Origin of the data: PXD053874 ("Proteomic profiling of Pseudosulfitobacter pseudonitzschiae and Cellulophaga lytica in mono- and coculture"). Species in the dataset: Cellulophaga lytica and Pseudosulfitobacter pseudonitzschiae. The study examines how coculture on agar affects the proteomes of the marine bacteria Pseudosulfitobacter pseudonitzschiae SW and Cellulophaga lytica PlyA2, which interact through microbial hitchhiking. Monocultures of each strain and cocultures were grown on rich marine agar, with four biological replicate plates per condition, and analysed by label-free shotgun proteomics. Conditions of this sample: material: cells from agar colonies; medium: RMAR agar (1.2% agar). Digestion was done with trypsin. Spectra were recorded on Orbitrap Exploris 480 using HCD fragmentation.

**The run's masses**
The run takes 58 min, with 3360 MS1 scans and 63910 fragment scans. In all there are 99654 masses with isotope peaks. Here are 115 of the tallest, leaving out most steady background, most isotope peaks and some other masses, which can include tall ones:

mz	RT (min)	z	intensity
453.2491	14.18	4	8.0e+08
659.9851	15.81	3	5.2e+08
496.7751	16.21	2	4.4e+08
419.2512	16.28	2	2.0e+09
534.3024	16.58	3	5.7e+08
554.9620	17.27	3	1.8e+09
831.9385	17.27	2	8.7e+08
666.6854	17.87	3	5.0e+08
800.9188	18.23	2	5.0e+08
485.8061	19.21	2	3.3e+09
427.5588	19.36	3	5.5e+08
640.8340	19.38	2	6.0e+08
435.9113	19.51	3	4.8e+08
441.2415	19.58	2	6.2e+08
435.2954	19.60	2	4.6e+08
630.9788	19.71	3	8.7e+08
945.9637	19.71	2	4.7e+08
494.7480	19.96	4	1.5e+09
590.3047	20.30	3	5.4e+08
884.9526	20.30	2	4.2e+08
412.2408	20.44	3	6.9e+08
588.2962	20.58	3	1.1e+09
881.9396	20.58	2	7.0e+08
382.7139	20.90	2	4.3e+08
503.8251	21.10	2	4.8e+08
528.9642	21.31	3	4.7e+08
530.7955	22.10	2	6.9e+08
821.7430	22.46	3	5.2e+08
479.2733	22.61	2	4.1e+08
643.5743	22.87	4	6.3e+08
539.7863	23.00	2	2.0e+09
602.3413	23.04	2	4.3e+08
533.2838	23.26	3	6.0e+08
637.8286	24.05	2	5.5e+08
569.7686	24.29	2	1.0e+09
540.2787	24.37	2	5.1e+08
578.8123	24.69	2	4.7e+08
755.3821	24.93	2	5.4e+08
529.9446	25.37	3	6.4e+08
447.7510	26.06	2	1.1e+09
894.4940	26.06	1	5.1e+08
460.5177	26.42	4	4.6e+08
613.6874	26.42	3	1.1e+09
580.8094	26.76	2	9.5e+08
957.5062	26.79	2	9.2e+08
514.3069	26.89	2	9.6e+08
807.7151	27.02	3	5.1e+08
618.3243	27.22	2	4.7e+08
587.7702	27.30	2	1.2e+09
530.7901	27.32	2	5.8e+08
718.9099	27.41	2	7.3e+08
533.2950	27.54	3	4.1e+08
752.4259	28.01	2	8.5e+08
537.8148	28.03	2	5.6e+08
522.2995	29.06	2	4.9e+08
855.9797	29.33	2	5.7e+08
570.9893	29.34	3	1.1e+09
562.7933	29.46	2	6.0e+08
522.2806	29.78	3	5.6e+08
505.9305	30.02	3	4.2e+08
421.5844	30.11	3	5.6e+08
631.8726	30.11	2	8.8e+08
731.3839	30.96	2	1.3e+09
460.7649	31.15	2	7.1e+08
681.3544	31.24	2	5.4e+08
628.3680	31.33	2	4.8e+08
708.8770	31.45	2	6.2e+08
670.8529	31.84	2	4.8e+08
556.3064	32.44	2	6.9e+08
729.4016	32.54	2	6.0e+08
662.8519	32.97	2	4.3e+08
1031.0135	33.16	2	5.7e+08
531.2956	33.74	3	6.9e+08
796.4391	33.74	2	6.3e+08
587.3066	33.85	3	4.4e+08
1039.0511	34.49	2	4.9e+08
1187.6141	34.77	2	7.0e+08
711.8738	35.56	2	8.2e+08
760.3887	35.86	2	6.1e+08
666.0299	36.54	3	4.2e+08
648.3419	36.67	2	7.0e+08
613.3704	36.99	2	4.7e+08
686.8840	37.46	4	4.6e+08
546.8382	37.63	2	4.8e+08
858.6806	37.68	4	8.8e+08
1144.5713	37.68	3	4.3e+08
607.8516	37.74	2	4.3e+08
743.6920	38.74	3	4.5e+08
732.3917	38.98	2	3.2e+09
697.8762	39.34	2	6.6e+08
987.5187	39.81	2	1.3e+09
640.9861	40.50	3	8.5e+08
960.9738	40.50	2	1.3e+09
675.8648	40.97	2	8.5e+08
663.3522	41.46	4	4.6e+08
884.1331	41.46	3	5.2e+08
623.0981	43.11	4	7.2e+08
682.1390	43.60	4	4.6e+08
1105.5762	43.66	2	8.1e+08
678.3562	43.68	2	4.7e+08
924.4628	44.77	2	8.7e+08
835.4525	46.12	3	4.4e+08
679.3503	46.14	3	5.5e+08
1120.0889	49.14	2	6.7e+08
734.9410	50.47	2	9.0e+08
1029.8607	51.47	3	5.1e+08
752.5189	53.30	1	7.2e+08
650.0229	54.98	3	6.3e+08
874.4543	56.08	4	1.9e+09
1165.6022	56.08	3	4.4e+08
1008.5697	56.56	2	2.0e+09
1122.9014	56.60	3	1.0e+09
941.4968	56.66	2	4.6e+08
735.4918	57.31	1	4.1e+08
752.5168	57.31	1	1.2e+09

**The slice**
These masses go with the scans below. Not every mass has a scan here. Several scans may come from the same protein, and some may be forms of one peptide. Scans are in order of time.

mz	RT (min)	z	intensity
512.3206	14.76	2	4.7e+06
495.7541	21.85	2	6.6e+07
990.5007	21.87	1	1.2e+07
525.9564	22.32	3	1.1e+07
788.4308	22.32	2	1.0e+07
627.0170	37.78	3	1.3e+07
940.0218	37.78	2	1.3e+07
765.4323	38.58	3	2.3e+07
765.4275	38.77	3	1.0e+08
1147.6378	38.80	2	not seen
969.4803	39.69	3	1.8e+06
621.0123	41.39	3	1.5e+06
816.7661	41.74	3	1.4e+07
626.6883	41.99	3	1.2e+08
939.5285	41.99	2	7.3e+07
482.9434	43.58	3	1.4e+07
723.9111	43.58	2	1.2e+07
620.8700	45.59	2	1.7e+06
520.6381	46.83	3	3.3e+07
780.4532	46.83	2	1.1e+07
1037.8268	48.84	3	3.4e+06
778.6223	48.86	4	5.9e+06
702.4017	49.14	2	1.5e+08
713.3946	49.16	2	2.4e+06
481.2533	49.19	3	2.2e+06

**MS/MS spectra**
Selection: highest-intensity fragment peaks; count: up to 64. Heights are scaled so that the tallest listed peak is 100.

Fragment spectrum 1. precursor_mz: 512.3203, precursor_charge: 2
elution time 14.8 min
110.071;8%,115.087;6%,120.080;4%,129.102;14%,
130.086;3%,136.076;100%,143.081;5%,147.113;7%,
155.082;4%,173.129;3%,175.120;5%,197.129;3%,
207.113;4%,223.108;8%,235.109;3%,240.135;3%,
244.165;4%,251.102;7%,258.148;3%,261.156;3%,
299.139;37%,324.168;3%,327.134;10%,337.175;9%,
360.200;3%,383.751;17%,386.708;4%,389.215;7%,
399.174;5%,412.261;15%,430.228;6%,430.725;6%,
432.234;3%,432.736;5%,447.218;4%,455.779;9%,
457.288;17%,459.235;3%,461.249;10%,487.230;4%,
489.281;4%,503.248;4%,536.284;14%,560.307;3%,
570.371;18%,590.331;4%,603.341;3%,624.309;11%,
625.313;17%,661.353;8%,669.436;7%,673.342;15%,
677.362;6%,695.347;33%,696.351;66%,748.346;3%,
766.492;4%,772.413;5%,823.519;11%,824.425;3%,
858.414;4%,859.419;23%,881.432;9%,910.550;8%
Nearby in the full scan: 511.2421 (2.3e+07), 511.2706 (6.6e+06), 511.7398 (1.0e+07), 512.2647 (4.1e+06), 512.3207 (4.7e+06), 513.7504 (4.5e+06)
Assigned peaks:
y1-H2O: 129.102
y1-NH3: 130.086
y1: 147.113
a2: 173.129
b3-H2O: 240.135
y2: 244.165
b3: 258.148
y7^2+: 383.751
y8^2+: 412.261
y9^2+: 455.779
y4: 457.288
y5: 570.371
y6: 669.436
y7: 766.492
y8: 823.519
y9: 910.550
Plausible peptides:
1. LSGPVIGRPK, near certain, 99%
Looks chimeric with: YYAYTQGR, charge 2, m/z 511.24; its peaks: y1 175.120, b2 327.134, y3 360.200, y4 461.249, y5 624.309, y6 695.347, y7 858.414

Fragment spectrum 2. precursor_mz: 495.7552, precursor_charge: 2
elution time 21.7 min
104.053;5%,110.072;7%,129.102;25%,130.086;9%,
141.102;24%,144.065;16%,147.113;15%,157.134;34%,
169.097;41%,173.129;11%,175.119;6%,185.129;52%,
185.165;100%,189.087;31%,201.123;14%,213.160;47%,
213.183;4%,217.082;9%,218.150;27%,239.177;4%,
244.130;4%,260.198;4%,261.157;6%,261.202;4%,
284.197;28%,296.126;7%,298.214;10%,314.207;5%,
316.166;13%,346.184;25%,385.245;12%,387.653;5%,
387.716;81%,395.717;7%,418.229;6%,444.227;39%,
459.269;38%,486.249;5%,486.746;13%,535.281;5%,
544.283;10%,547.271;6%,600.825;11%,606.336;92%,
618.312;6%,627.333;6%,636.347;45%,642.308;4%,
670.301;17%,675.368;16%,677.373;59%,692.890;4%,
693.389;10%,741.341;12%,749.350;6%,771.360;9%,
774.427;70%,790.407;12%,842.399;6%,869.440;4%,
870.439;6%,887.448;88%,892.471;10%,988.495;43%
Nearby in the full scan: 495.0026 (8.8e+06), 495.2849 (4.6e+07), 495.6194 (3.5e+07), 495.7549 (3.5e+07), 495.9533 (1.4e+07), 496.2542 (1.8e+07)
Assigned peaks:
y1: 175.119
a2: 189.087
b2: 217.082
b3-H2O: 296.126
internal PAF: 316.166
y3: 346.184
y7^2+: 387.716
y4: 459.269
p-H2O^2+: 486.746
y5: 606.336
y6: 677.373
y7: 774.427
Plausible peptides:
1. DTPAFIGNR, near certain, 99%

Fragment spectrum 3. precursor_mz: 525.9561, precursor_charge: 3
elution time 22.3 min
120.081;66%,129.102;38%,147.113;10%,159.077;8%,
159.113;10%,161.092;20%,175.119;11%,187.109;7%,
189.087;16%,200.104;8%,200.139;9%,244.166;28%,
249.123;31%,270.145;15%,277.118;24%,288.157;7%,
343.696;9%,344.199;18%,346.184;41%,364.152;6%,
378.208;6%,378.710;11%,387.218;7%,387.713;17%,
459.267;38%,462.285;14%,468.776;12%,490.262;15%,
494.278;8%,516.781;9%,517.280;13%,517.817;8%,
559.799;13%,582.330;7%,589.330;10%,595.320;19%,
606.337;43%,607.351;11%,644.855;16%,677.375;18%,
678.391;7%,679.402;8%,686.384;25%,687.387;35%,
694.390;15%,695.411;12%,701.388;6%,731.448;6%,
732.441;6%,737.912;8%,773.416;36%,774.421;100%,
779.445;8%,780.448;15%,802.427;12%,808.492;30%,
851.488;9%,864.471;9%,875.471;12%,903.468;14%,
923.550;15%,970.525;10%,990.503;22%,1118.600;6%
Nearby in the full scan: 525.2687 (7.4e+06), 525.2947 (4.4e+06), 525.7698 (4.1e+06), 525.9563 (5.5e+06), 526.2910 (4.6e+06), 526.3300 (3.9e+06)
Compared with scan 2, the neutral mass is about 585.35 Da heavier. Shared peaks include that scan's y1, y3, y4, y5, y6, y7 and y7^2+. Shifted by that mass: scan 2's b2 to 802.427 (b8 here).
Assigned peaks:
Imm-F: 120.081
internal SV-CO: 159.113
a2: 161.092
y1: 175.119
internal SV: 187.109
b2: 189.087
internal AK: 200.139
b3-H2O: 270.145
b3: 288.157
y3: 346.184
b4: 387.218
y7^2+: 387.713
y4: 459.267
y10^2+: 559.799
y11^2+: 595.320
y5: 606.337
y12^2+: 644.855
y6: 677.375
y13^2+: 694.390
b7: 701.388
y14^2+: 737.912
y7: 774.421
b8: 802.427
y8: 875.471
b10: 970.525
y9: 990.503
y10: 1118.600
Plausible peptides:
1. TSVVAKDTPAFIGNR, near certain, 99%

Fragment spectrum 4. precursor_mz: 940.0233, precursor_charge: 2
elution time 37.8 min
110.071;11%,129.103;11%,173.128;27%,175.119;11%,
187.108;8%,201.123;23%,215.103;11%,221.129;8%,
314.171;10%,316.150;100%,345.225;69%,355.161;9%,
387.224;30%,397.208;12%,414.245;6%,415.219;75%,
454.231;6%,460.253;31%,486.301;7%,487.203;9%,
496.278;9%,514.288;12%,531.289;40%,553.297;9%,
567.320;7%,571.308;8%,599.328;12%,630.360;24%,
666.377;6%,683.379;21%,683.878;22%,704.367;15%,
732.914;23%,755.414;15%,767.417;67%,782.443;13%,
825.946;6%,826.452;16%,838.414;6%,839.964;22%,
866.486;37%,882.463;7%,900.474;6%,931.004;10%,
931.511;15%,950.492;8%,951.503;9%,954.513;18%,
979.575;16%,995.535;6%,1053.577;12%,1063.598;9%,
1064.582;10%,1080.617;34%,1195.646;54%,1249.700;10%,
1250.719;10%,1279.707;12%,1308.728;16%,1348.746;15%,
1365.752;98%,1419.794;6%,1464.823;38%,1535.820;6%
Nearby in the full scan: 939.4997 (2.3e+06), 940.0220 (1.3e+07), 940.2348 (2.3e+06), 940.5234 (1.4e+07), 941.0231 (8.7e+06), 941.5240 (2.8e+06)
Assigned peaks:
Imm-H: 110.071
a2: 173.128
y1: 175.119
internal VD-CO: 187.108
b2: 201.123
internal VD: 215.103
internal VDV: 314.171
b3: 316.150
y3: 345.225
a4: 387.224
b4-H2O: 397.208
b4: 415.219
y4: 460.253
b5-H2O: 496.278
b5: 514.288
y5: 531.289
b6-H2O: 553.297
b6: 571.308
y6: 630.360
b7-H2O: 666.377
y13^2+: 683.379
y13^2+ 13C: 683.878
y14^2+: 732.914
y7: 767.417
y15^2+: 782.443
y16^2+: 839.964
y8: 866.486
b9-H2O: 882.463
b9: 900.474
p-H2O^2+: 931.004
p-NH3^2+: 931.511
y9: 979.575
b10-H2O: 995.535
y10-NH3: 1063.598
y10: 1080.617
y11: 1195.646
y12: 1308.728
b13: 1348.746
y13: 1365.752
b14: 1419.794
y14: 1464.823
Plausible peptides:
1. TVDVVGLDTLVHVAN(deam)GIR, near certain, 99%

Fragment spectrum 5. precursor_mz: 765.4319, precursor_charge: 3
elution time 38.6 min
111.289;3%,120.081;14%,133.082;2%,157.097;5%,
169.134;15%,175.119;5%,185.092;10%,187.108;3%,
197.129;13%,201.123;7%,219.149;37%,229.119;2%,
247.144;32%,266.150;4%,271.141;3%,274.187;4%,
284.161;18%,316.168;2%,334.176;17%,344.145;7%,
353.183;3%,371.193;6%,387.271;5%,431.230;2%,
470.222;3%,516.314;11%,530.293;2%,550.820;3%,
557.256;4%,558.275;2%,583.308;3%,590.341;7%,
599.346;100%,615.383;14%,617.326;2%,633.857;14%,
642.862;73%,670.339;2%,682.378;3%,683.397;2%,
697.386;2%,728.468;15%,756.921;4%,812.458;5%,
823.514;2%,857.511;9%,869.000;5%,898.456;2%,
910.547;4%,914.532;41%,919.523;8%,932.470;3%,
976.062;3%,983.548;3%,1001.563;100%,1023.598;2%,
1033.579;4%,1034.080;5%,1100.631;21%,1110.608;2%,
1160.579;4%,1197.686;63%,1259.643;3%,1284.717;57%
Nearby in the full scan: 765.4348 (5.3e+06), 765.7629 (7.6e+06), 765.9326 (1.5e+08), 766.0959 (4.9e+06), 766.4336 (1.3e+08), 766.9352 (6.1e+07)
Assigned peaks:
a2: 201.123
b2: 229.119
b3: 344.145
b5: 558.275
y15^2+: 812.458
y8: 823.514
y16^2+: 869.000
y9: 910.547
y17^2+: 919.523
y18^2+: 976.062
y19^2+: 1033.579
y19^2+ 13C: 1034.080
Plausible peptides:
1. DLDLTIEEVDKLSGPVIGRPK, very likely, 90%
Looks chimeric with: FVSPVSGELVEIVR, charge 2, m/z 765.93; its peaks: y1 175.119, b2 247.144, y2 274.187, b3 334.176, y3 387.271, b4 431.230, y4 516.314, y5 615.383, b6 617.326, y6 728.468, y7 857.511, y8 914.532, y9 1001.563, y10 1100.631, y11 1197.686, y12 1284.717

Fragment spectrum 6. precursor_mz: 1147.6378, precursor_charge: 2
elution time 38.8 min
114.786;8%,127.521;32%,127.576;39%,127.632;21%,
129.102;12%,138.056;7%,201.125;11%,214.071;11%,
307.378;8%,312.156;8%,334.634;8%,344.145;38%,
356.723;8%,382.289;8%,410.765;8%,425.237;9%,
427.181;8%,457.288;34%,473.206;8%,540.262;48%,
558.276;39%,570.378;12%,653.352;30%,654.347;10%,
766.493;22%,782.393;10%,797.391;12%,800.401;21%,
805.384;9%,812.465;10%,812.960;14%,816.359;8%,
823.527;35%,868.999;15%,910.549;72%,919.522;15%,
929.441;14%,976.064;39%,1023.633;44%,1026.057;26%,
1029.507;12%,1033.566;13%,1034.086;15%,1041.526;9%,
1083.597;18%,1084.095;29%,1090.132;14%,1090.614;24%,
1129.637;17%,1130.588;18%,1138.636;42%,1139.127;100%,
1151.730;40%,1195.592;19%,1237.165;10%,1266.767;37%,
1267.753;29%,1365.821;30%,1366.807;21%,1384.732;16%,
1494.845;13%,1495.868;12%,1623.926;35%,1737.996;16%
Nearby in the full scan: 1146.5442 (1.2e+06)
The same neutral mass as scan 5, at another charge and at about the same time. Recurring here: that scan's b5, y8, y9, y15^2+, y16^2+, y17^2+, y18^2+ and y19^2+.
Assigned peaks:
y1-H2O: 129.102
a2: 201.125
b3: 344.145
y4: 457.288
b5-H2O: 540.262
b5: 558.276
y5: 570.378
b6-H2O: 653.352
y7: 766.493
b7-H2O: 782.393
b7: 800.401
y15^2+: 812.465
y15^2+ 13C: 812.960
y8: 823.527
y16^2+: 868.999
y9: 910.549
y17^2+: 919.522
b8: 929.441
y18^2+: 976.064
y10: 1023.633
b19^2+: 1026.057
y19^2+: 1033.566
y20^2+: 1090.132
p-H2O^2+: 1138.636
p-NH3^2+: 1139.127
y11: 1151.730
y12: 1266.767
y13: 1365.821
b12: 1384.732
y14: 1494.845
y15: 1623.926
Plausible peptides:
1. DLDLTIEEVDKLSGPVIGRPK, near certain, 99%

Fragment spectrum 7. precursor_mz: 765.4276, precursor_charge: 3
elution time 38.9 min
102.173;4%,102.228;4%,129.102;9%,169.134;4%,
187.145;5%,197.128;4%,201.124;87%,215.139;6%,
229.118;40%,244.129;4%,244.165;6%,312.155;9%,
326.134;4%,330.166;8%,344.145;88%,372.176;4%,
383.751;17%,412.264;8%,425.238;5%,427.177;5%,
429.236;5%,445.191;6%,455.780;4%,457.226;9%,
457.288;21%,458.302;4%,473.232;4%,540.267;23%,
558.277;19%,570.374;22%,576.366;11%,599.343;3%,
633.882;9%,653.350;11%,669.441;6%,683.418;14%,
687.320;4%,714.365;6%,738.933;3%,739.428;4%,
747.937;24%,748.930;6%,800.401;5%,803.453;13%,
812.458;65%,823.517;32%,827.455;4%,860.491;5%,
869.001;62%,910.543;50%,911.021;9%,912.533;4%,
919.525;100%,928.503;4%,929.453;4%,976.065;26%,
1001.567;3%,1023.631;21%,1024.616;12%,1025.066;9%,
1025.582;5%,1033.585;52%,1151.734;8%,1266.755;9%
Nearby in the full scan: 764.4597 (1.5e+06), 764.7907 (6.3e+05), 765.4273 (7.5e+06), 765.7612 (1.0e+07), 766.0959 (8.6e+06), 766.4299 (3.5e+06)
Same neutral mass as scan 6, in a different charge state and at about the same time. Recurring here: scan 6's y10, y11, y12, y15^2+, y16^2+, y17^2+, y18^2+ and y19^2+.
Assigned peaks:
y1-H2O: 129.102
internal PV-CO: 169.134
internal LT-CO: 187.145
internal PV: 197.128
a2: 201.124
internal LT: 215.139
b2: 229.118
internal DK: 244.129
y2: 244.165
internal DLT-H2O: 312.155
b3-H2O: 326.134
internal DLT: 330.166
b3: 344.145
internal IEE: 372.176
y7^2+: 383.751
y8^2+: 412.264
a4: 429.236
y9^2+: 455.780
b4: 457.226
y4: 457.288
b5-H2O: 540.267
b5: 558.277
y5: 570.374
y11^2+: 576.366
y12^2+: 633.882
b6-H2O: 653.350
y6: 669.441
y13^2+: 683.418
y14-H2O^2+: 738.933
y14-NH3^2+: 739.428
y14^2+: 747.937
b7: 800.401
y15-H2O^2+: 803.453
y15^2+: 812.458
y8: 823.517
y16-NH3^2+: 860.491
y16^2+: 869.001
y9: 910.543
y17^2+: 919.525
b8: 929.453
y18^2+: 976.065
y10: 1023.631
y19-NH3^2+: 1025.066
y19^2+: 1033.585
y11: 1151.734
y12: 1266.755
Plausible peptides:
1. DLDLTIEEVDKLSGPVIGRPK, near certain, 99%

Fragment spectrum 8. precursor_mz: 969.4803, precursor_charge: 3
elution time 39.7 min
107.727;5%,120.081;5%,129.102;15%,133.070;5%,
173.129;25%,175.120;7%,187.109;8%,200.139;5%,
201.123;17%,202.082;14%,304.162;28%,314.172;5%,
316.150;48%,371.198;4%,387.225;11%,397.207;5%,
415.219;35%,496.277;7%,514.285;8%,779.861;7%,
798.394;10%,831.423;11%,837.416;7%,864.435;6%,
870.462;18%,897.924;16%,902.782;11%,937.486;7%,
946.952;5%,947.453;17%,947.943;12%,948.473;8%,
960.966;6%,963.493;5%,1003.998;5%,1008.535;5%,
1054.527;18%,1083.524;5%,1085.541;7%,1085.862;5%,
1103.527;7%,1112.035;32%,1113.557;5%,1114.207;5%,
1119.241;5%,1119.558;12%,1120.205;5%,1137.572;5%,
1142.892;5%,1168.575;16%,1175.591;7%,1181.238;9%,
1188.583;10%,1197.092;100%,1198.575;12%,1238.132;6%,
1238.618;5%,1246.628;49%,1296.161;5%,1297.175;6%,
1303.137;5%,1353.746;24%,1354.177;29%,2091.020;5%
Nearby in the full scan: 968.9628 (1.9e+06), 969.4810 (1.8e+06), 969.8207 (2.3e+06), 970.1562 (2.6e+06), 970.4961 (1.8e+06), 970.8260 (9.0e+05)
Compared with scan 4, this peptide measures about 1027.39 Da heavier. Shared peaks include that scan's b2, b3, b4, b5 and y1. Shifted by that mass, divided by the ion's charge: scan 4's y13^2+ to 1197.092 (y21^2+ here), y14^2+ to 1246.628 (y22^2+ here), y15^2+ to 1296.161 (y23^2+ here).
Assigned peaks:
a2: 173.129
y1: 175.120
b2: 201.123
y2: 304.162
internal VDV: 314.172
b3: 316.150
a4: 387.225
b4-H2O: 397.207
b4: 415.219
b5-H2O: 496.277
b5: 514.285
y13^2+: 779.861
y23^3+: 864.435
y15^2+: 897.924
y24^3+: 902.782
y16^2+: 947.453
p-H2O^3+: 963.493
y17^2+: 1003.998
y18^2+: 1054.527
y19-NH3^2+: 1103.527
y19^2+: 1112.035
y20^2+: 1168.575
y21-NH3^2+: 1188.583
y21^2+: 1197.092
y22^2+: 1246.628
y23^2+: 1296.161
y18-NH3: 2091.020
Plausible peptides:
1. TVDVVGLDTLVHVANGIRENC[+71.0371]PNDER, very likely, 90%

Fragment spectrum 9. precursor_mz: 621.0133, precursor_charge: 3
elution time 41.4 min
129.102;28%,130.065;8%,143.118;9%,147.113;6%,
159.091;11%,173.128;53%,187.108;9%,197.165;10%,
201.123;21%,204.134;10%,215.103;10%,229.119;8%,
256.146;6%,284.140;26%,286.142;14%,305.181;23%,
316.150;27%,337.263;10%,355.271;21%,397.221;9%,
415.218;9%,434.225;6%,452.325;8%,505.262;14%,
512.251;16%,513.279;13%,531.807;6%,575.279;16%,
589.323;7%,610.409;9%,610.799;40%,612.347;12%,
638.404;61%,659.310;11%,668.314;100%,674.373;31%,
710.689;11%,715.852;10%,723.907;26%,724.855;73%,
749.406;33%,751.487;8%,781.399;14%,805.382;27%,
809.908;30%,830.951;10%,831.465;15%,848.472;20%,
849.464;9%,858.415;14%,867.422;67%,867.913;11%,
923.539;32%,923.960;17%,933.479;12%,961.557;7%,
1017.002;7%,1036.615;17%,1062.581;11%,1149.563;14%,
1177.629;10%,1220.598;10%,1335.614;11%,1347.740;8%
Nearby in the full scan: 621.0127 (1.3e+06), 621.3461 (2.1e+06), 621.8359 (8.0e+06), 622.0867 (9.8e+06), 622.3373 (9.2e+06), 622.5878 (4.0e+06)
Compared with scan 4, this peptide measures about 18.01 Da lighter. Shared peaks include scan 4's b2, b3 and b4. Shifted by that mass: that scan's y5 to 513.279, y6 to 612.347, y7 to 749.406, y8 to 848.472, y9 to 961.557.
Assigned peaks:
a2: 173.128
b2: 201.123
internal GLD: 286.142
b3: 316.150
b4: 415.218
y5: 513.279
y10^2+: 531.807
y11^2+: 589.323
y6: 612.347
y13^2+: 674.373
y14^2+: 723.907
y7: 749.406
y16^2+: 830.951
y8: 848.472
y9: 961.557
y11: 1177.629
y13: 1347.740
Plausible peptides:
1. TVDVVGLDTLVHVAN(-nh3)GIR, likely, 70%

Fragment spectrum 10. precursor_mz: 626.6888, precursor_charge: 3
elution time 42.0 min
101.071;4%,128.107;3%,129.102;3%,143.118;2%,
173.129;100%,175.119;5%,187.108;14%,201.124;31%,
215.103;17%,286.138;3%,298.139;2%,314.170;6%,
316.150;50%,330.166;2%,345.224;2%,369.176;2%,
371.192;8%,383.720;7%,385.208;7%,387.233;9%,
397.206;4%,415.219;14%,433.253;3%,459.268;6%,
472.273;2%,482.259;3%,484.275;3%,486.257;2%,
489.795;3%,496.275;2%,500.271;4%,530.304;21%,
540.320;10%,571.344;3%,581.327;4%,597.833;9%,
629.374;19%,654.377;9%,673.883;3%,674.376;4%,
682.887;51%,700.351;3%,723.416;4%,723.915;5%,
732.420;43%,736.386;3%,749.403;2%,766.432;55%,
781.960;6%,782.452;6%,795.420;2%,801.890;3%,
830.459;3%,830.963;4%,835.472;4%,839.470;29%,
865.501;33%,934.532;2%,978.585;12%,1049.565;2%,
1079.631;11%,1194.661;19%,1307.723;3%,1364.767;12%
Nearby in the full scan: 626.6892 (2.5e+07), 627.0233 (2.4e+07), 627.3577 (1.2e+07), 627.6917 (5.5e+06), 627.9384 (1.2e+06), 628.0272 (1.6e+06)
Against scan 4, the neutral mass is about 0.99 Da lighter. The peaks in common include scan 4's b2, b3, b4, y1 and y3. Shifted by that mass: scan 4's y4 to 459.268, y5 to 530.304, y6 to 629.374, y7 to 766.432, y8 to 865.501.
Assigned peaks:
a2: 173.129
y1: 175.119
internal VD-CO: 187.108
b2: 201.124
internal VD: 215.103
internal GLD: 286.138
b3-H2O: 298.139
internal VDV: 314.170
b3: 316.150
internal LDT: 330.166
y3: 345.224
internal DVVG: 371.192
y7^2+: 383.720
internal VGLD: 385.208
b4-H2O: 397.206
b4: 415.219
y8^2+: 433.253
y4: 459.268
y9^2+: 489.795
b5-H2O: 496.275
y5: 530.304
y10^2+: 540.320
y11^2+: 597.833
y6: 629.374
y12^2+: 654.377
y13-H2O^2+: 673.883
y13-NH3^2+: 674.376
y13^2+: 682.887
y14-H2O^2+: 723.416
y14-H2O^2+ 13C: 723.915
y14^2+: 732.420
y7-NH3: 749.403
y7: 766.432
y15^2+: 781.960
y16-H2O^2+: 830.459
y16-H2O^2+ 13C: 830.963
y16^2+: 839.470
y8: 865.501
y9: 978.585
y10: 1079.631
y11: 1194.661
y13: 1364.767
Plausible peptides:
1. TVDVVGLDTLVHVANGIR, near certain, 99%

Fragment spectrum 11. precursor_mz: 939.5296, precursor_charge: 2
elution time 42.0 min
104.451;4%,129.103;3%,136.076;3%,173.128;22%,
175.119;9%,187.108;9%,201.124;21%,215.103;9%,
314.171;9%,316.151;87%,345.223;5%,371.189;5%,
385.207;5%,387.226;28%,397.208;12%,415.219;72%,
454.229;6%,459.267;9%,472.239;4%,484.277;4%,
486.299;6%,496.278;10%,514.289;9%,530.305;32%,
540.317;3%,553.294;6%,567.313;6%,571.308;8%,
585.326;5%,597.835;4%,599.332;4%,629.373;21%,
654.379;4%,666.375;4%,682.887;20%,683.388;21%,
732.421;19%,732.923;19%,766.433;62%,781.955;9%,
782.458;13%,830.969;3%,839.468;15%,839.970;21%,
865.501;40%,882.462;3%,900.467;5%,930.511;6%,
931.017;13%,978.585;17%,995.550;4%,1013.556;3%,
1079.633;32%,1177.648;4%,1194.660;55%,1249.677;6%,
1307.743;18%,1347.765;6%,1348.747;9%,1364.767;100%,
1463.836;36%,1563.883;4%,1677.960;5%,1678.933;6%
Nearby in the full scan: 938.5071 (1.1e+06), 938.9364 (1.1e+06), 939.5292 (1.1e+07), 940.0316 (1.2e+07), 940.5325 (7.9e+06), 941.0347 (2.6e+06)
The same neutral mass as scan 10, at another charge and at about the same time. Shared peaks include that scan's y11, y11^2+, y12^2+, y13, y13^2+, y14^2+, y15^2+ and y16^2+.
Assigned peaks:
a2: 173.128
y1: 175.119
internal VD-CO: 187.108
b2: 201.124
internal VD: 215.103
internal VDV: 314.171
b3: 316.151
y3: 345.223
internal VGLD: 385.207
a4: 387.226
b4-H2O: 397.208
b4: 415.219
y4: 459.267
b5-H2O: 496.278
b5: 514.289
y5: 530.305
y10^2+: 540.317
b6-H2O: 553.294
b6: 571.308
y11^2+: 597.835
y6: 629.373
y12^2+: 654.379
y13^2+: 682.887
y13^2+ 13C: 683.388
y14^2+: 732.421
y14^2+ 13C: 732.923
y7: 766.433
y15^2+: 781.955
y15^2+ 13C: 782.458
y16^2+: 839.468
y16^2+ 13C: 839.970
y8: 865.501
b9-H2O: 882.462
b9: 900.467
p-NH3^2+: 931.017
y9: 978.585
b10-H2O: 995.550
b10: 1013.556
y10: 1079.633
y11: 1194.660
b12: 1249.677
y12: 1307.743
b13: 1348.747
y13: 1364.767
y14: 1463.836
Plausible peptides:
1. TVDVVGLDTLVHVANGIR, near certain, 99%

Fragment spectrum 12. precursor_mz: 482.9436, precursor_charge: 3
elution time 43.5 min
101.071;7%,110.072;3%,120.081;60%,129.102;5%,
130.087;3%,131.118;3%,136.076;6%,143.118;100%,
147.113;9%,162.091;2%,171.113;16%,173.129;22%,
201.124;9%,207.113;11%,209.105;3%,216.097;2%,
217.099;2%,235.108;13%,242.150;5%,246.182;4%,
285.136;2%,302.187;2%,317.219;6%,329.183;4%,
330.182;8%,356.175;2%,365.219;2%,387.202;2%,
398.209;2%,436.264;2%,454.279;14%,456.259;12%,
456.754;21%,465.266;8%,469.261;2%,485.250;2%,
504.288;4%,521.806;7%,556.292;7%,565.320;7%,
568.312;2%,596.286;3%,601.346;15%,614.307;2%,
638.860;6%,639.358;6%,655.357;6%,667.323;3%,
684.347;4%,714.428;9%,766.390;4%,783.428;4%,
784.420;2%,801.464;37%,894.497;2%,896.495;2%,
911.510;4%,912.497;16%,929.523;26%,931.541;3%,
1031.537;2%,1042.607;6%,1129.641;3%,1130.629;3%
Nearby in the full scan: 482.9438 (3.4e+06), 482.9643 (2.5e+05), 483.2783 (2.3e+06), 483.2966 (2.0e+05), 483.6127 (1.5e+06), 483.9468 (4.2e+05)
Assigned peaks:
Imm-Q: 101.071
Imm-H: 110.072
Imm-F: 120.081
y1-H2O: 129.102
y1-NH3: 130.087
a2: 143.118
y1: 147.113
b2: 171.113
internal SI-CO: 173.129
internal SI: 201.124
internal FS-CO: 207.113
internal HA: 209.105
internal QS: 216.097
internal FS-H2O: 217.099
internal FS: 235.108
internal IQ: 242.150
y2: 246.182
internal FH: 285.136
y3: 317.219
internal SIQ: 329.183
internal FHA: 356.175
b4-H2O: 387.202
y4: 454.279
y8-H2O^2+: 456.259
y8-NH3^2+: 456.754
y8^2+: 465.266
internal SLFH: 485.250
y9^2+: 521.806
y10^2+: 565.320
y5: 601.346
y11^2+: 638.860
y11^2+ 13C: 639.358
y6: 714.428
y7: 801.464
y8-H2O: 911.510
y8-NH3: 912.497
y8: 929.523
y9: 1042.607
y10: 1129.641
Plausible peptides:
1. GIFSIQSLFHAVK, near certain, 99%

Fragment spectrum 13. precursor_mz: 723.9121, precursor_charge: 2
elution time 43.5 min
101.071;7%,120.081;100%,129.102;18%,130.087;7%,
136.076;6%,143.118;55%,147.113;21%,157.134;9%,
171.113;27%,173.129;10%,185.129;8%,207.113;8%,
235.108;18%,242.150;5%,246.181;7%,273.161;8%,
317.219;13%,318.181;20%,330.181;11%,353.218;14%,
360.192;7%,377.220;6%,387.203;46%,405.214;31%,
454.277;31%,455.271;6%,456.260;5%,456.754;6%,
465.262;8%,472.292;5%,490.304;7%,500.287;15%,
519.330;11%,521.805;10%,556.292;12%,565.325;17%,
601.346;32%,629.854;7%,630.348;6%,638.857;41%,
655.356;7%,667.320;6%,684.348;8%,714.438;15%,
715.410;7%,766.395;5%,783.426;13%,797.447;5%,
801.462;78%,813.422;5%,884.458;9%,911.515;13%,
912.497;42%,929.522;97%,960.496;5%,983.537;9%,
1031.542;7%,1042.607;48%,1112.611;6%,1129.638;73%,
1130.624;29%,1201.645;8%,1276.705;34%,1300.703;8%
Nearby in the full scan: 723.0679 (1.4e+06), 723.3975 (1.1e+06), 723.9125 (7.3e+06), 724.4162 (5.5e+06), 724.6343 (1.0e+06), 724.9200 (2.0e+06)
Same neutral mass as scan 12, in a different charge state and at about the same time. The peaks in common include scan 12's y7, y8, y8^2+, y9, y9^2+, y10, y10^2+ and y11^2+.
Assigned peaks:
Imm-Q: 101.071
Imm-F: 120.081
y1-H2O: 129.102
y1-NH3: 130.087
a2: 143.118
y1: 147.113
b2: 171.113
internal FS-CO: 207.113
internal FS: 235.108
internal IQ: 242.150
y2: 246.181
y3: 317.219
b3: 318.181
a4: 377.220
b4-H2O: 387.203
b4: 405.214
y4: 454.277
y8-H2O^2+: 456.260
y8-NH3^2+: 456.754
y8^2+: 465.262
b5-H2O: 500.287
y9^2+: 521.805
y10^2+: 565.325
y5: 601.346
y11-H2O^2+: 629.854
y11-NH3^2+: 630.348
y11^2+: 638.857
y7: 801.462
y8-H2O: 911.515
y8-NH3: 912.497
y8: 929.522
y9: 1042.607
y10-NH3: 1112.611
y10: 1129.638
b11: 1201.645
y11: 1276.705
b12: 1300.703
Plausible peptides:
1. GIFSIQSLFHAVK, near certain, 99%

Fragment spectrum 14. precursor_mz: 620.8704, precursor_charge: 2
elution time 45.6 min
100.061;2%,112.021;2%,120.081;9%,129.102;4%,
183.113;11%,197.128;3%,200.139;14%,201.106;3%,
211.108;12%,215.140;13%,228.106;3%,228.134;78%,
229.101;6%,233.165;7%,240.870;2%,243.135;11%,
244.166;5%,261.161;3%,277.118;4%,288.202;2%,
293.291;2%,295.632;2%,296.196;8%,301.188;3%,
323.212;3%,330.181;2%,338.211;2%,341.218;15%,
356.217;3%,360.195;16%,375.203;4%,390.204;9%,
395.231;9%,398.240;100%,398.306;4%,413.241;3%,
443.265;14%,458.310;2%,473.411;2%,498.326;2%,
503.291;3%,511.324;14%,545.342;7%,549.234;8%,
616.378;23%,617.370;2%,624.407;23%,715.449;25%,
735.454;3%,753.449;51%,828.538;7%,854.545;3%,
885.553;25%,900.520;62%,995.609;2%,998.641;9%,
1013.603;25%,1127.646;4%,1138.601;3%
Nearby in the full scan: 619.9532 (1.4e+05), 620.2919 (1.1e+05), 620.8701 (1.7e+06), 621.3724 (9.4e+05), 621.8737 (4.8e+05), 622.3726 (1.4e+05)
Assigned peaks:
Imm-F: 120.081
y1-H2O: 129.102
a2: 200.139
b2-NH3: 211.108
internal EI-CO: 215.140
b2: 228.134
internal LF-CO: 233.165
internal EI: 243.135
y2: 244.166
internal LF: 261.161
internal FE: 277.118
y3: 301.188
b3-H2O: 323.212
b3: 341.218
internal EII: 356.217
internal NLF: 375.203
internal LFE: 390.204
y4: 398.240
y5: 511.324
y6: 624.407
y7: 753.449
y8: 900.520
y9: 1013.603
y10: 1127.646
Plausible peptides:
1. LNLFEIIPGPK, near certain, 99%

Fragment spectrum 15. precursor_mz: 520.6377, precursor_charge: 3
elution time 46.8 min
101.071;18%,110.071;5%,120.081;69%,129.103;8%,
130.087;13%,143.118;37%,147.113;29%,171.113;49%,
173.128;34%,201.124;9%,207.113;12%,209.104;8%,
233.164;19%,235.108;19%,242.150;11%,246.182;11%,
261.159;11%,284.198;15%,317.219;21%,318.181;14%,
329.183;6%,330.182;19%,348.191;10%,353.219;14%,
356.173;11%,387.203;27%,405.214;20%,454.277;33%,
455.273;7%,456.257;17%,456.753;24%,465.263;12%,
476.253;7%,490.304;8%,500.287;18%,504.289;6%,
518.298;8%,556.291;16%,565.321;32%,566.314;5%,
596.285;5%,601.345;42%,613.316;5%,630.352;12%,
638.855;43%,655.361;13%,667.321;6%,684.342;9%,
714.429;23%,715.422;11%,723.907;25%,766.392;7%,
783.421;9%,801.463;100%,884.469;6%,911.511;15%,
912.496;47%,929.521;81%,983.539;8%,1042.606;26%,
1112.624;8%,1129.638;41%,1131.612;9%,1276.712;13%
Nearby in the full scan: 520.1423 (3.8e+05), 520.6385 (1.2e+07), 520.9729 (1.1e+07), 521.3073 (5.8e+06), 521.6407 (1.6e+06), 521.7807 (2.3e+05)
Against scan 13, the neutral mass is about 113.08 Da heavier. The peaks in common include scan 13's y7, y8, y8^2+, y9, y10, y10^2+, y11 and y11^2+. Moved by the same mass: that scan's b2 to 284.198 (b3 here), b4 to 518.298 (b5 here).
Assigned peaks:
Imm-Q: 101.071
Imm-H: 110.071
Imm-F: 120.081
y1-H2O: 129.103
y1-NH3: 130.087
a2: 143.118
y1: 147.113
b2: 171.113
internal SI-CO: 173.128
internal SI: 201.124
internal FS-CO: 207.113
internal HA: 209.104
internal IF-CO: 233.164
internal FS: 235.108
internal IQ: 242.150
y2: 246.182
internal IF: 261.159
b3: 284.198
y3: 317.219
internal GIF: 318.181
internal SIQ: 329.183
internal IFS-H2O: 330.182
internal IFS: 348.191
internal FHA: 356.173
internal GIFS: 405.214
y4: 454.277
y8-H2O^2+: 456.257
y8-NH3^2+: 456.753
y8^2+: 465.263
internal FSIQ: 476.253
a5: 490.304
b5-H2O: 500.287
b5: 518.298
y10^2+: 565.321
y5: 601.345
y11^2+: 638.855
y6: 714.429
y13^2+: 723.907
y7: 801.463
y8-H2O: 911.511
y8-NH3: 912.496
y8: 929.521
y9: 1042.606
y10: 1129.638
y11: 1276.712
Plausible peptides:
1. IGIFSIQSLFHAVK, near certain, 99%

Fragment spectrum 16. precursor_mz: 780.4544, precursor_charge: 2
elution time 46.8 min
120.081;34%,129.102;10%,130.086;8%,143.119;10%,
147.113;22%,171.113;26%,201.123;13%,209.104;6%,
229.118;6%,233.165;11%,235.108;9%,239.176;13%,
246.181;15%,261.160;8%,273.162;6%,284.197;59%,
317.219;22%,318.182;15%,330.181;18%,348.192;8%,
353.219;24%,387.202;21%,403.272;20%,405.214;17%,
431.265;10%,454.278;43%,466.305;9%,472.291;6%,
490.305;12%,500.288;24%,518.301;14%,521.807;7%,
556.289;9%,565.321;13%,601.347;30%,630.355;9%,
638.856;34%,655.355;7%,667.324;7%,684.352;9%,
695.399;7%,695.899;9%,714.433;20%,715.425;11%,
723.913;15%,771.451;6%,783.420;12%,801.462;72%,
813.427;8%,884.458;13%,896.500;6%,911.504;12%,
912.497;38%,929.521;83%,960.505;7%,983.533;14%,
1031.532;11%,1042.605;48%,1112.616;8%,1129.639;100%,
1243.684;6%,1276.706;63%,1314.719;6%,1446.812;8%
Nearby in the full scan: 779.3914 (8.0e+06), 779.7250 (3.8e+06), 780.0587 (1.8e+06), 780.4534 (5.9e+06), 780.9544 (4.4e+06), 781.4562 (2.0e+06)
The same neutral mass as scan 15, at another charge and at about the same time. Recurring here: that scan's y7, y8, y9, y10, y10^2+, y11, y11^2+ and y13^2+.
Assigned peaks:
Imm-F: 120.081
y1-H2O: 129.102
y1-NH3: 130.086
a2: 143.119
y1: 147.113
b2: 171.113
internal SI: 201.123
internal HA: 209.104
internal IF-CO: 233.165
internal FS: 235.108
y2: 246.181
internal IF: 261.160
b3: 284.197
y3: 317.219
internal GIF: 318.182
internal IFS-H2O: 330.181
internal IFS: 348.192
a4: 403.272
internal GIFS: 405.214
b4: 431.265
y4: 454.278
a5: 490.305
b5-H2O: 500.288
b5: 518.301
y9^2+: 521.807
y10^2+: 565.321
y5: 601.347
y11^2+: 638.856
y12^2+: 695.399
y12^2+ 13C: 695.899
y6: 714.433
y13^2+: 723.913
p-H2O^2+: 771.451
y7: 801.462
y8-H2O: 911.504
y8-NH3: 912.497
y8: 929.521
y9: 1042.605
y10-NH3: 1112.616
y10: 1129.639
b11: 1243.684
y11: 1276.706
b12: 1314.719
y13: 1446.812
Plausible peptides:
1. IGIFSIQSLFHAVK, near certain, 99%

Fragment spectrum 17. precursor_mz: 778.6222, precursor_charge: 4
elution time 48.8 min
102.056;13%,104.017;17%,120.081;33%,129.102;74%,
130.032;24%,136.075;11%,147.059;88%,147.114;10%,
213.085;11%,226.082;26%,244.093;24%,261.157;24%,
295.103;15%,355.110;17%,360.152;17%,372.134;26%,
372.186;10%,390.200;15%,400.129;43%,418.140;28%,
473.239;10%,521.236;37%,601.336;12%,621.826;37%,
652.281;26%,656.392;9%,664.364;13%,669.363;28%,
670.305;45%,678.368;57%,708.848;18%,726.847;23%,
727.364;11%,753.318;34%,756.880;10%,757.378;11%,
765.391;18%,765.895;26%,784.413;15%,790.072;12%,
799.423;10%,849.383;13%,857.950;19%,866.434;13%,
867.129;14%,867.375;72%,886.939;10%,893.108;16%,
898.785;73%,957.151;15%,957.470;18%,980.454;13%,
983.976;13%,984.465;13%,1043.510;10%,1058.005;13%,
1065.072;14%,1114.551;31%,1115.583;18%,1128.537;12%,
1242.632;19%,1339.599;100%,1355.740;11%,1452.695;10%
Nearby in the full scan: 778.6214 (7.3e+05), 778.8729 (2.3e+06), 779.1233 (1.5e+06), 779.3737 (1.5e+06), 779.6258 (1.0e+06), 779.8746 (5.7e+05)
Assigned peaks:
a1: 102.056
Imm-F: 120.081
y1-H2O: 129.102
y1: 147.114
internal PD: 213.085
b2-H2O: 226.082
b2: 244.093
y2: 261.157
y3-H2O: 372.186
y3: 390.200
b3-H2O: 400.129
b3: 418.140
internal LPDF: 473.239
y4: 521.236
y5: 652.281
y11^2+: 670.305
y12^2+: 726.847
y6: 753.318
y19^3+: 790.072
y21^3+: 866.434
y7: 867.375
b14^2+: 886.939
y22^3+: 898.785
y8: 980.454
b16-H2O^2+: 983.976
b16-NH3^2+: 984.465
b17-NH3^2+: 1058.005
b18-NH3^2+: 1114.551
y11: 1339.599
y12: 1452.695
Plausible peptides:
1. ENC[+71.0371]PNDERLELFKLPDFINTMMENK, very likely, 90%

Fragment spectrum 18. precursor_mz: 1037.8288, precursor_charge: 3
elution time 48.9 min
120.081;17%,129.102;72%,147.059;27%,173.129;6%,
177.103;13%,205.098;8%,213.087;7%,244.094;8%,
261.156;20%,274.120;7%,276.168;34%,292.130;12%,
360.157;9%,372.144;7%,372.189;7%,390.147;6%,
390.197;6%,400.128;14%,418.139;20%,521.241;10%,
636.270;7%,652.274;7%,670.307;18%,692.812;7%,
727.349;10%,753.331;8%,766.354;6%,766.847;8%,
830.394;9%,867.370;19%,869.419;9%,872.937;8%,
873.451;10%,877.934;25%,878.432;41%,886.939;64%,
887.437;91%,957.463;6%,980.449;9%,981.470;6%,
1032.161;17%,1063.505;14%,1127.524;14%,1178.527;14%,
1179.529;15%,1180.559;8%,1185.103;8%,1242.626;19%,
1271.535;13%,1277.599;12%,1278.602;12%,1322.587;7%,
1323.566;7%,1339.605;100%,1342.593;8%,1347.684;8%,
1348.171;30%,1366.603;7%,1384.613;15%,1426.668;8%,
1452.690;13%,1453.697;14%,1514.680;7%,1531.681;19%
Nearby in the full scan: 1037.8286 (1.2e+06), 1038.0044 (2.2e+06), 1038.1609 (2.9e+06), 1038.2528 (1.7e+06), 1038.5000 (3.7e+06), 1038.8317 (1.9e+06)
The same neutral mass as scan 17, at another charge and at about the same time. The peaks in common include scan 17's y4, y5, y6, y7, y8, y11, y11^2+ and y12.
Assigned peaks:
Imm-F: 120.081
y1-H2O: 129.102
internal PD: 213.087
b2: 244.094
y2: 261.156
internal FK: 276.168
internal PDF: 360.157
y3-H2O: 372.189
a3: 390.147
y3: 390.197
b3-H2O: 400.128
b3: 418.139
y4: 521.241
b10^2+: 636.270
y5: 652.274
y11^2+: 670.307
b11^2+: 692.812
y6: 753.331
b12^2+: 766.354
b13^2+: 830.394
y7: 867.370
b14-H2O^2+: 877.934
b14-NH3^2+: 878.432
b14^2+: 886.939
b14^2+ 13C: 887.437
y8: 980.449
p-NH3^3+: 1032.161
y9: 1127.524
b10: 1271.535
y11-NH3: 1322.587
y11: 1339.605
y22^2+: 1347.684
b11-H2O: 1366.603
b11: 1384.613
y12: 1452.690
y12 13C: 1453.697
b12: 1531.681
Plausible peptides:
1. ENC[+71.0371]PNDERLELFKLPDFINTMMENK, very likely, 90%

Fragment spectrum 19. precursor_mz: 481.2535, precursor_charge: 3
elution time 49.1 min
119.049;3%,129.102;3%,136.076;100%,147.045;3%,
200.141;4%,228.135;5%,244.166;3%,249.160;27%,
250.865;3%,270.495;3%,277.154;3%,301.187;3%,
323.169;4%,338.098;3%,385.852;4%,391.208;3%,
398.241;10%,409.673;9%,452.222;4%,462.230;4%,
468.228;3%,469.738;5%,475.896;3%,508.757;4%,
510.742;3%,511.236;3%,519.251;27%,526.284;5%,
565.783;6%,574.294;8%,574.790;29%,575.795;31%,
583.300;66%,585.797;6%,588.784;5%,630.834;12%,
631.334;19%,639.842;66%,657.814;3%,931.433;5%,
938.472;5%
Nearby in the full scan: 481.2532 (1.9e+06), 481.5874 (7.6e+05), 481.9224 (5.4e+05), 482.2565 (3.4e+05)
Against scan 14, the neutral mass is about 201.01 Da heavier. The peaks in common include that scan's y2, y3 and y4.
Assigned peaks:
y1-H2O: 129.102
Imm-Y: 136.076
internal LN-CO: 200.141
internal LN: 228.135
y2: 244.166
a2: 249.160
b2: 277.154
y3: 301.187
y4: 398.241
y8^2+: 469.738
y9^2+: 526.284
y10-H2O^2+: 574.294
y10-NH3^2+: 574.790
y10^2+: 583.300
y11-H2O^2+: 630.834
y11-NH3^2+: 631.334
y11^2+: 639.842
b7: 931.433
y8: 938.472
Plausible peptides:
1. YLNLFEIIPGPK and a calcium ion in place of two protons (+37.947 Da), position not fixed by the fragments, very likely, 90%

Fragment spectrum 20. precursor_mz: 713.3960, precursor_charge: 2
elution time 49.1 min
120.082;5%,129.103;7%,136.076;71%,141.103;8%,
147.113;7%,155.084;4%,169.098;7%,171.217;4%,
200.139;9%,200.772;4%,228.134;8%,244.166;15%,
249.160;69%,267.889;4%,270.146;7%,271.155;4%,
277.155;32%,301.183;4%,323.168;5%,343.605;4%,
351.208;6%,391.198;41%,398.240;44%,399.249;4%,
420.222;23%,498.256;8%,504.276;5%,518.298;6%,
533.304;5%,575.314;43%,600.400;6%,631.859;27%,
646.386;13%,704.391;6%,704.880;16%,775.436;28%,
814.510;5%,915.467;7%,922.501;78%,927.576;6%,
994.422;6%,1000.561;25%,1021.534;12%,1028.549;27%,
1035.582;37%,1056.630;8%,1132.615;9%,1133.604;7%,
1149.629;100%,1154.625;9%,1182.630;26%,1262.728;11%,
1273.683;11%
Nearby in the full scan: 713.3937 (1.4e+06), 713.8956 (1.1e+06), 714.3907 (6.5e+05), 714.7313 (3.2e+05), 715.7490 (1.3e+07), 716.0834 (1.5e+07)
Against scan 19, the neutral mass is about 15.96 Da lighter. The peaks in common include that scan's b2, y2, y3 and y4. Shifted by that mass, divided by the ion's charge: that scan's b7 to 915.467, y8 to 922.501, y9^2+ to 518.298, y10^2+ to 575.314, y11^2+ to 631.859.
Assigned peaks:
Imm-F: 120.082
y1-H2O: 129.103
Imm-Y: 136.076
y1: 147.113
internal LN-CO: 200.139
internal LN: 228.134
y2: 244.166
a2: 249.160
b2: 277.155
y3: 301.183
b3: 391.198
y4: 398.240
b4: 504.276
y9^2+: 518.298
y10^2+: 575.314
y11^2+: 631.859
p-H2O^2+: 704.391
p-NH3^2+: 704.880
y7: 775.436
b7: 915.467
y8: 922.501
b8: 1028.549
y9: 1035.582
y10-NH3: 1132.615
y10: 1149.629
a10: 1154.625
b10: 1182.630
y11: 1262.728
Plausible peptides:
1. YLNLFEIIPGPK with a sodium ion in place of a proton (+21.982 Da); the site is not settled, very likely, 90%

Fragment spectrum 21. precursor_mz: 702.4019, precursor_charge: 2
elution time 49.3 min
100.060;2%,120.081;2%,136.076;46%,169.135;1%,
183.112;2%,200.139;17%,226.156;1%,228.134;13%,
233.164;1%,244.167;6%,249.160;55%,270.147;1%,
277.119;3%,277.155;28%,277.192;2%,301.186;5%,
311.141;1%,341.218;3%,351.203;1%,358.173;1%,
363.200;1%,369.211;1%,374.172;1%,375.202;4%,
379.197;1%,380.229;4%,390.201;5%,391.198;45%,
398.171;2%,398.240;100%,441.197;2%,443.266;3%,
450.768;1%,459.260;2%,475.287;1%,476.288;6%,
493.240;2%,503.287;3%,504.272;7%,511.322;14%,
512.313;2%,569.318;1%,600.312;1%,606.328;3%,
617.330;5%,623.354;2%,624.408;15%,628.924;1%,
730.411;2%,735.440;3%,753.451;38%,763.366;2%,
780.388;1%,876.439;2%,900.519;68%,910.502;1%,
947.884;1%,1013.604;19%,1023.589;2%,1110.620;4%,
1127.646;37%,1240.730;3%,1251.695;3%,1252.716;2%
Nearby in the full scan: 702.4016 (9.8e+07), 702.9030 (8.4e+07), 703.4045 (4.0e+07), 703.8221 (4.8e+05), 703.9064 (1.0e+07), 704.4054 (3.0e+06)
Compared with scan 20, the neutral mass is about 21.99 Da lighter. Recurring here: scan 20's b2, b3, y2, y3 and y4. Shifted by that mass: that scan's y7 to 753.451, y8 to 900.519, y9 to 1013.604, y10 to 1127.646, y11 to 1240.730.
Assigned peaks:
Imm-F: 120.081
Imm-Y: 136.076
internal LN-CO: 200.139
y2-H2O: 226.156
internal LN: 228.134
y2: 244.167
a2: 249.160
internal FE: 277.119
b2: 277.155
y3: 301.186
internal LNL: 341.218
a3: 363.200
b3-NH3: 374.172
internal NLF: 375.202
y4-H2O: 380.229
internal LFE: 390.201
b3: 391.198
y4: 398.240
y8^2+: 450.768
internal LFEI: 503.287
y5: 511.322
y6: 624.408
y7-H2O: 735.440
y7: 753.451
b6-NH3: 763.366
b6: 780.388
y8: 900.519
y9: 1013.604
y10-NH3: 1110.620
y10: 1127.646
y11: 1240.730
Plausible peptides:
1. YLNLFEIIPGPK, near certain, 99%

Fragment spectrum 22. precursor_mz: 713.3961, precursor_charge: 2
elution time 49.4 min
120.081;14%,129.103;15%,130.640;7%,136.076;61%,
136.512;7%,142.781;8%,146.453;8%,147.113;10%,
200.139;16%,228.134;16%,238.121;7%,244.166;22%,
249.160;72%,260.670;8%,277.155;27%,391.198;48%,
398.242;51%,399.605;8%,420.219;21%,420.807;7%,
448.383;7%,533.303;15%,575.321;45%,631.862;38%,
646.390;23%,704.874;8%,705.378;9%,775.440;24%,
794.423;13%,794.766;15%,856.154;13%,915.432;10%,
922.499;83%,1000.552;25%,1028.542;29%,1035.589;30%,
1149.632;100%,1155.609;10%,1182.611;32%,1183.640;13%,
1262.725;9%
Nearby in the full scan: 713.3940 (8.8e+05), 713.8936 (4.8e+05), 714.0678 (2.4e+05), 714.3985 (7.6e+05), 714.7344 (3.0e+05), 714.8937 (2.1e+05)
Same neutral mass and time as scan 20, whose y4, y7, y8, y9, y10, y10^2+, y11 and y11^2+ recur. So it is probably the same peptide, though this scan can't settle it alone.
Assigned peaks: no ion series assigned
Plausible peptides: no peptide assigned

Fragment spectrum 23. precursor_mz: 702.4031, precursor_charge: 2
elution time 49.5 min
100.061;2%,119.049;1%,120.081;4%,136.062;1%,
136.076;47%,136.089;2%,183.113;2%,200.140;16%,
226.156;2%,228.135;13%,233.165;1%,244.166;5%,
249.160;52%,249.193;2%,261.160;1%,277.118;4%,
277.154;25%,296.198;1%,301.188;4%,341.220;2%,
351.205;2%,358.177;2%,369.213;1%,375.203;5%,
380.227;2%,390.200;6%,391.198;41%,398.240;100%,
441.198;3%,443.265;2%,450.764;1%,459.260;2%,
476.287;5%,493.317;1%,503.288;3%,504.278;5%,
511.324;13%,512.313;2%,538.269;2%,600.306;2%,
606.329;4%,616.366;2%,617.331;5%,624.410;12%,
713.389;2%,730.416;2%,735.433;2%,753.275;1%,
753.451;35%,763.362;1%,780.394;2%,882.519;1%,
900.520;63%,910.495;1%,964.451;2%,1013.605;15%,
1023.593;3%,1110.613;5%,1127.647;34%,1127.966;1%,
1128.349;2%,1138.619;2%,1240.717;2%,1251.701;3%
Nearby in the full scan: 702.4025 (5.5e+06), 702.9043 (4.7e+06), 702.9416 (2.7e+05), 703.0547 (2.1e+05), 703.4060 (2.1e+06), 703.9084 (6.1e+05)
Same precursor as scan 21 and at about the same time. Recurring here: that scan's y4, y5, y6, y7, y8, y8^2+, y9 and y10.
Assigned peaks:
Imm-F: 120.081
Imm-Y: 136.076
internal LN-CO: 200.140
y2-H2O: 226.156
internal LN: 228.135
internal LF-CO: 233.165
y2: 244.166
a2: 249.160
internal LF: 261.160
internal FE: 277.118
b2: 277.154
y3: 301.188
internal LNL: 341.220
internal NLF: 375.203
y4-H2O: 380.227
internal LFE: 390.200
b3: 391.198
y4: 398.240
y8^2+: 450.764
a4: 476.287
internal LFEI: 503.288
b4: 504.278
y5: 511.324
y6: 624.410
y7: 753.451
b6-NH3: 763.362
b6: 780.394
y8: 900.520
y9: 1013.605
y10-NH3: 1110.613
y10: 1127.647
Plausible peptides:
1. YLNLFEIIPGPK, near certain, 99%

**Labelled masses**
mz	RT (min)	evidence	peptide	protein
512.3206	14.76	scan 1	LSGPVIGRPK	3-hydroxyacyl-CoA dehydrogenase NAD-binding protein (F0RIL8)
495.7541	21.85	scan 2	DTPAFIGNR	3-hydroxyacyl-CoA dehydrogenase NAD-binding protein (F0RIL8)
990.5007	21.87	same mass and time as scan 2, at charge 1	DTPAFIGNR	3-hydroxyacyl-CoA dehydrogenase NAD-binding protein (F0RIL8)
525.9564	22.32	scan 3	TSVVAKDTPAFIGNR	3-hydroxyacyl-CoA dehydrogenase NAD-binding protein (F0RIL8)
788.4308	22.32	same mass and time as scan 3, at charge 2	TSVVAKDTPAFIGNR	3-hydroxyacyl-CoA dehydrogenase NAD-binding protein (F0RIL8)
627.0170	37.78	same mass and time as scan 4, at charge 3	TVDVVGLDTLVHVAN(deam)GIR	3-hydroxyacyl-CoA dehydrogenase NAD-binding protein (F0RIL8)
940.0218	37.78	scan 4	TVDVVGLDTLVHVAN(deam)GIR	3-hydroxyacyl-CoA dehydrogenase NAD-binding protein (F0RIL8)
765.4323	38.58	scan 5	DLDLTIEEVDKLSGPVIGRPK	3-hydroxyacyl-CoA dehydrogenase NAD-binding protein (F0RIL8)
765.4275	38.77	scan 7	DLDLTIEEVDKLSGPVIGRPK	3-hydroxyacyl-CoA dehydrogenase NAD-binding protein (F0RIL8)
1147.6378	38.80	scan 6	DLDLTIEEVDKLSGPVIGRPK	3-hydroxyacyl-CoA dehydrogenase NAD-binding protein (F0RIL8)
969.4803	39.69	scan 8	TVDVVGLDTLVHVANGIRENC[+71.0371]PNDER	3-hydroxyacyl-CoA dehydrogenase NAD-binding protein (F0RIL8)
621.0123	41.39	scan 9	TVDVVGLDTLVHVAN(-nh3)GIR (uncertain)	3-hydroxyacyl-CoA dehydrogenase NAD-binding protein (F0RIL8), if the peptide is right
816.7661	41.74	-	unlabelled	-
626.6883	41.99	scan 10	TVDVVGLDTLVHVANGIR	3-hydroxyacyl-CoA dehydrogenase NAD-binding protein (F0RIL8)
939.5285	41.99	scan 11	TVDVVGLDTLVHVANGIR	3-hydroxyacyl-CoA dehydrogenase NAD-binding protein (F0RIL8)
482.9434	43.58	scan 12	GIFSIQSLFHAVK	3-hydroxyacyl-CoA dehydrogenase NAD-binding protein (F0RIL8)
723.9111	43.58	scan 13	GIFSIQSLFHAVK	3-hydroxyacyl-CoA dehydrogenase NAD-binding protein (F0RIL8)
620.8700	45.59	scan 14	LNLFEIIPGPK	3-hydroxyacyl-CoA dehydrogenase NAD-binding protein (F0RIL8)
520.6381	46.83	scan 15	IGIFSIQSLFHAVK	3-hydroxyacyl-CoA dehydrogenase NAD-binding protein (F0RIL8)
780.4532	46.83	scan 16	IGIFSIQSLFHAVK	3-hydroxyacyl-CoA dehydrogenase NAD-binding protein (F0RIL8)
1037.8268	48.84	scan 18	ENC[+71.0371]PNDERLELFKLPDFINTMMENK	3-hydroxyacyl-CoA dehydrogenase NAD-binding protein (F0RIL8)
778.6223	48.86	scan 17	ENC[+71.0371]PNDERLELFKLPDFINTMMENK	3-hydroxyacyl-CoA dehydrogenase NAD-binding protein (F0RIL8)
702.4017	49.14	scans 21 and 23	YLNLFEIIPGPK	3-hydroxyacyl-CoA dehydrogenase NAD-binding protein (F0RIL8)
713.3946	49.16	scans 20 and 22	YLNLFEIIPGPK and a sodium ion in place of a proton (+21.982 Da), position not fixed by the fragments	3-hydroxyacyl-CoA dehydrogenase NAD-binding protein (F0RIL8)
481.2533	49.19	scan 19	YLNLFEIIPGPK + a calcium ion in place of two protons (+37.947 Da) (site open)	3-hydroxyacyl-CoA dehydrogenase NAD-binding protein (F0RIL8)

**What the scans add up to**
- Scans 1, 2, 3, 4, 5, 6, 7, 8, 10, 11, 12, 13, 14, 15, 16, 17, 18, 19, 20, 21 and 23: 11 peptides of 3-hydroxyacyl-CoA dehydrogenase NAD-binding protein (Celly_2545, F0RIL8). These scans cover residues 167-178, 198-247 and 253-295 of its 801 residues. Scan 9 may belong here too.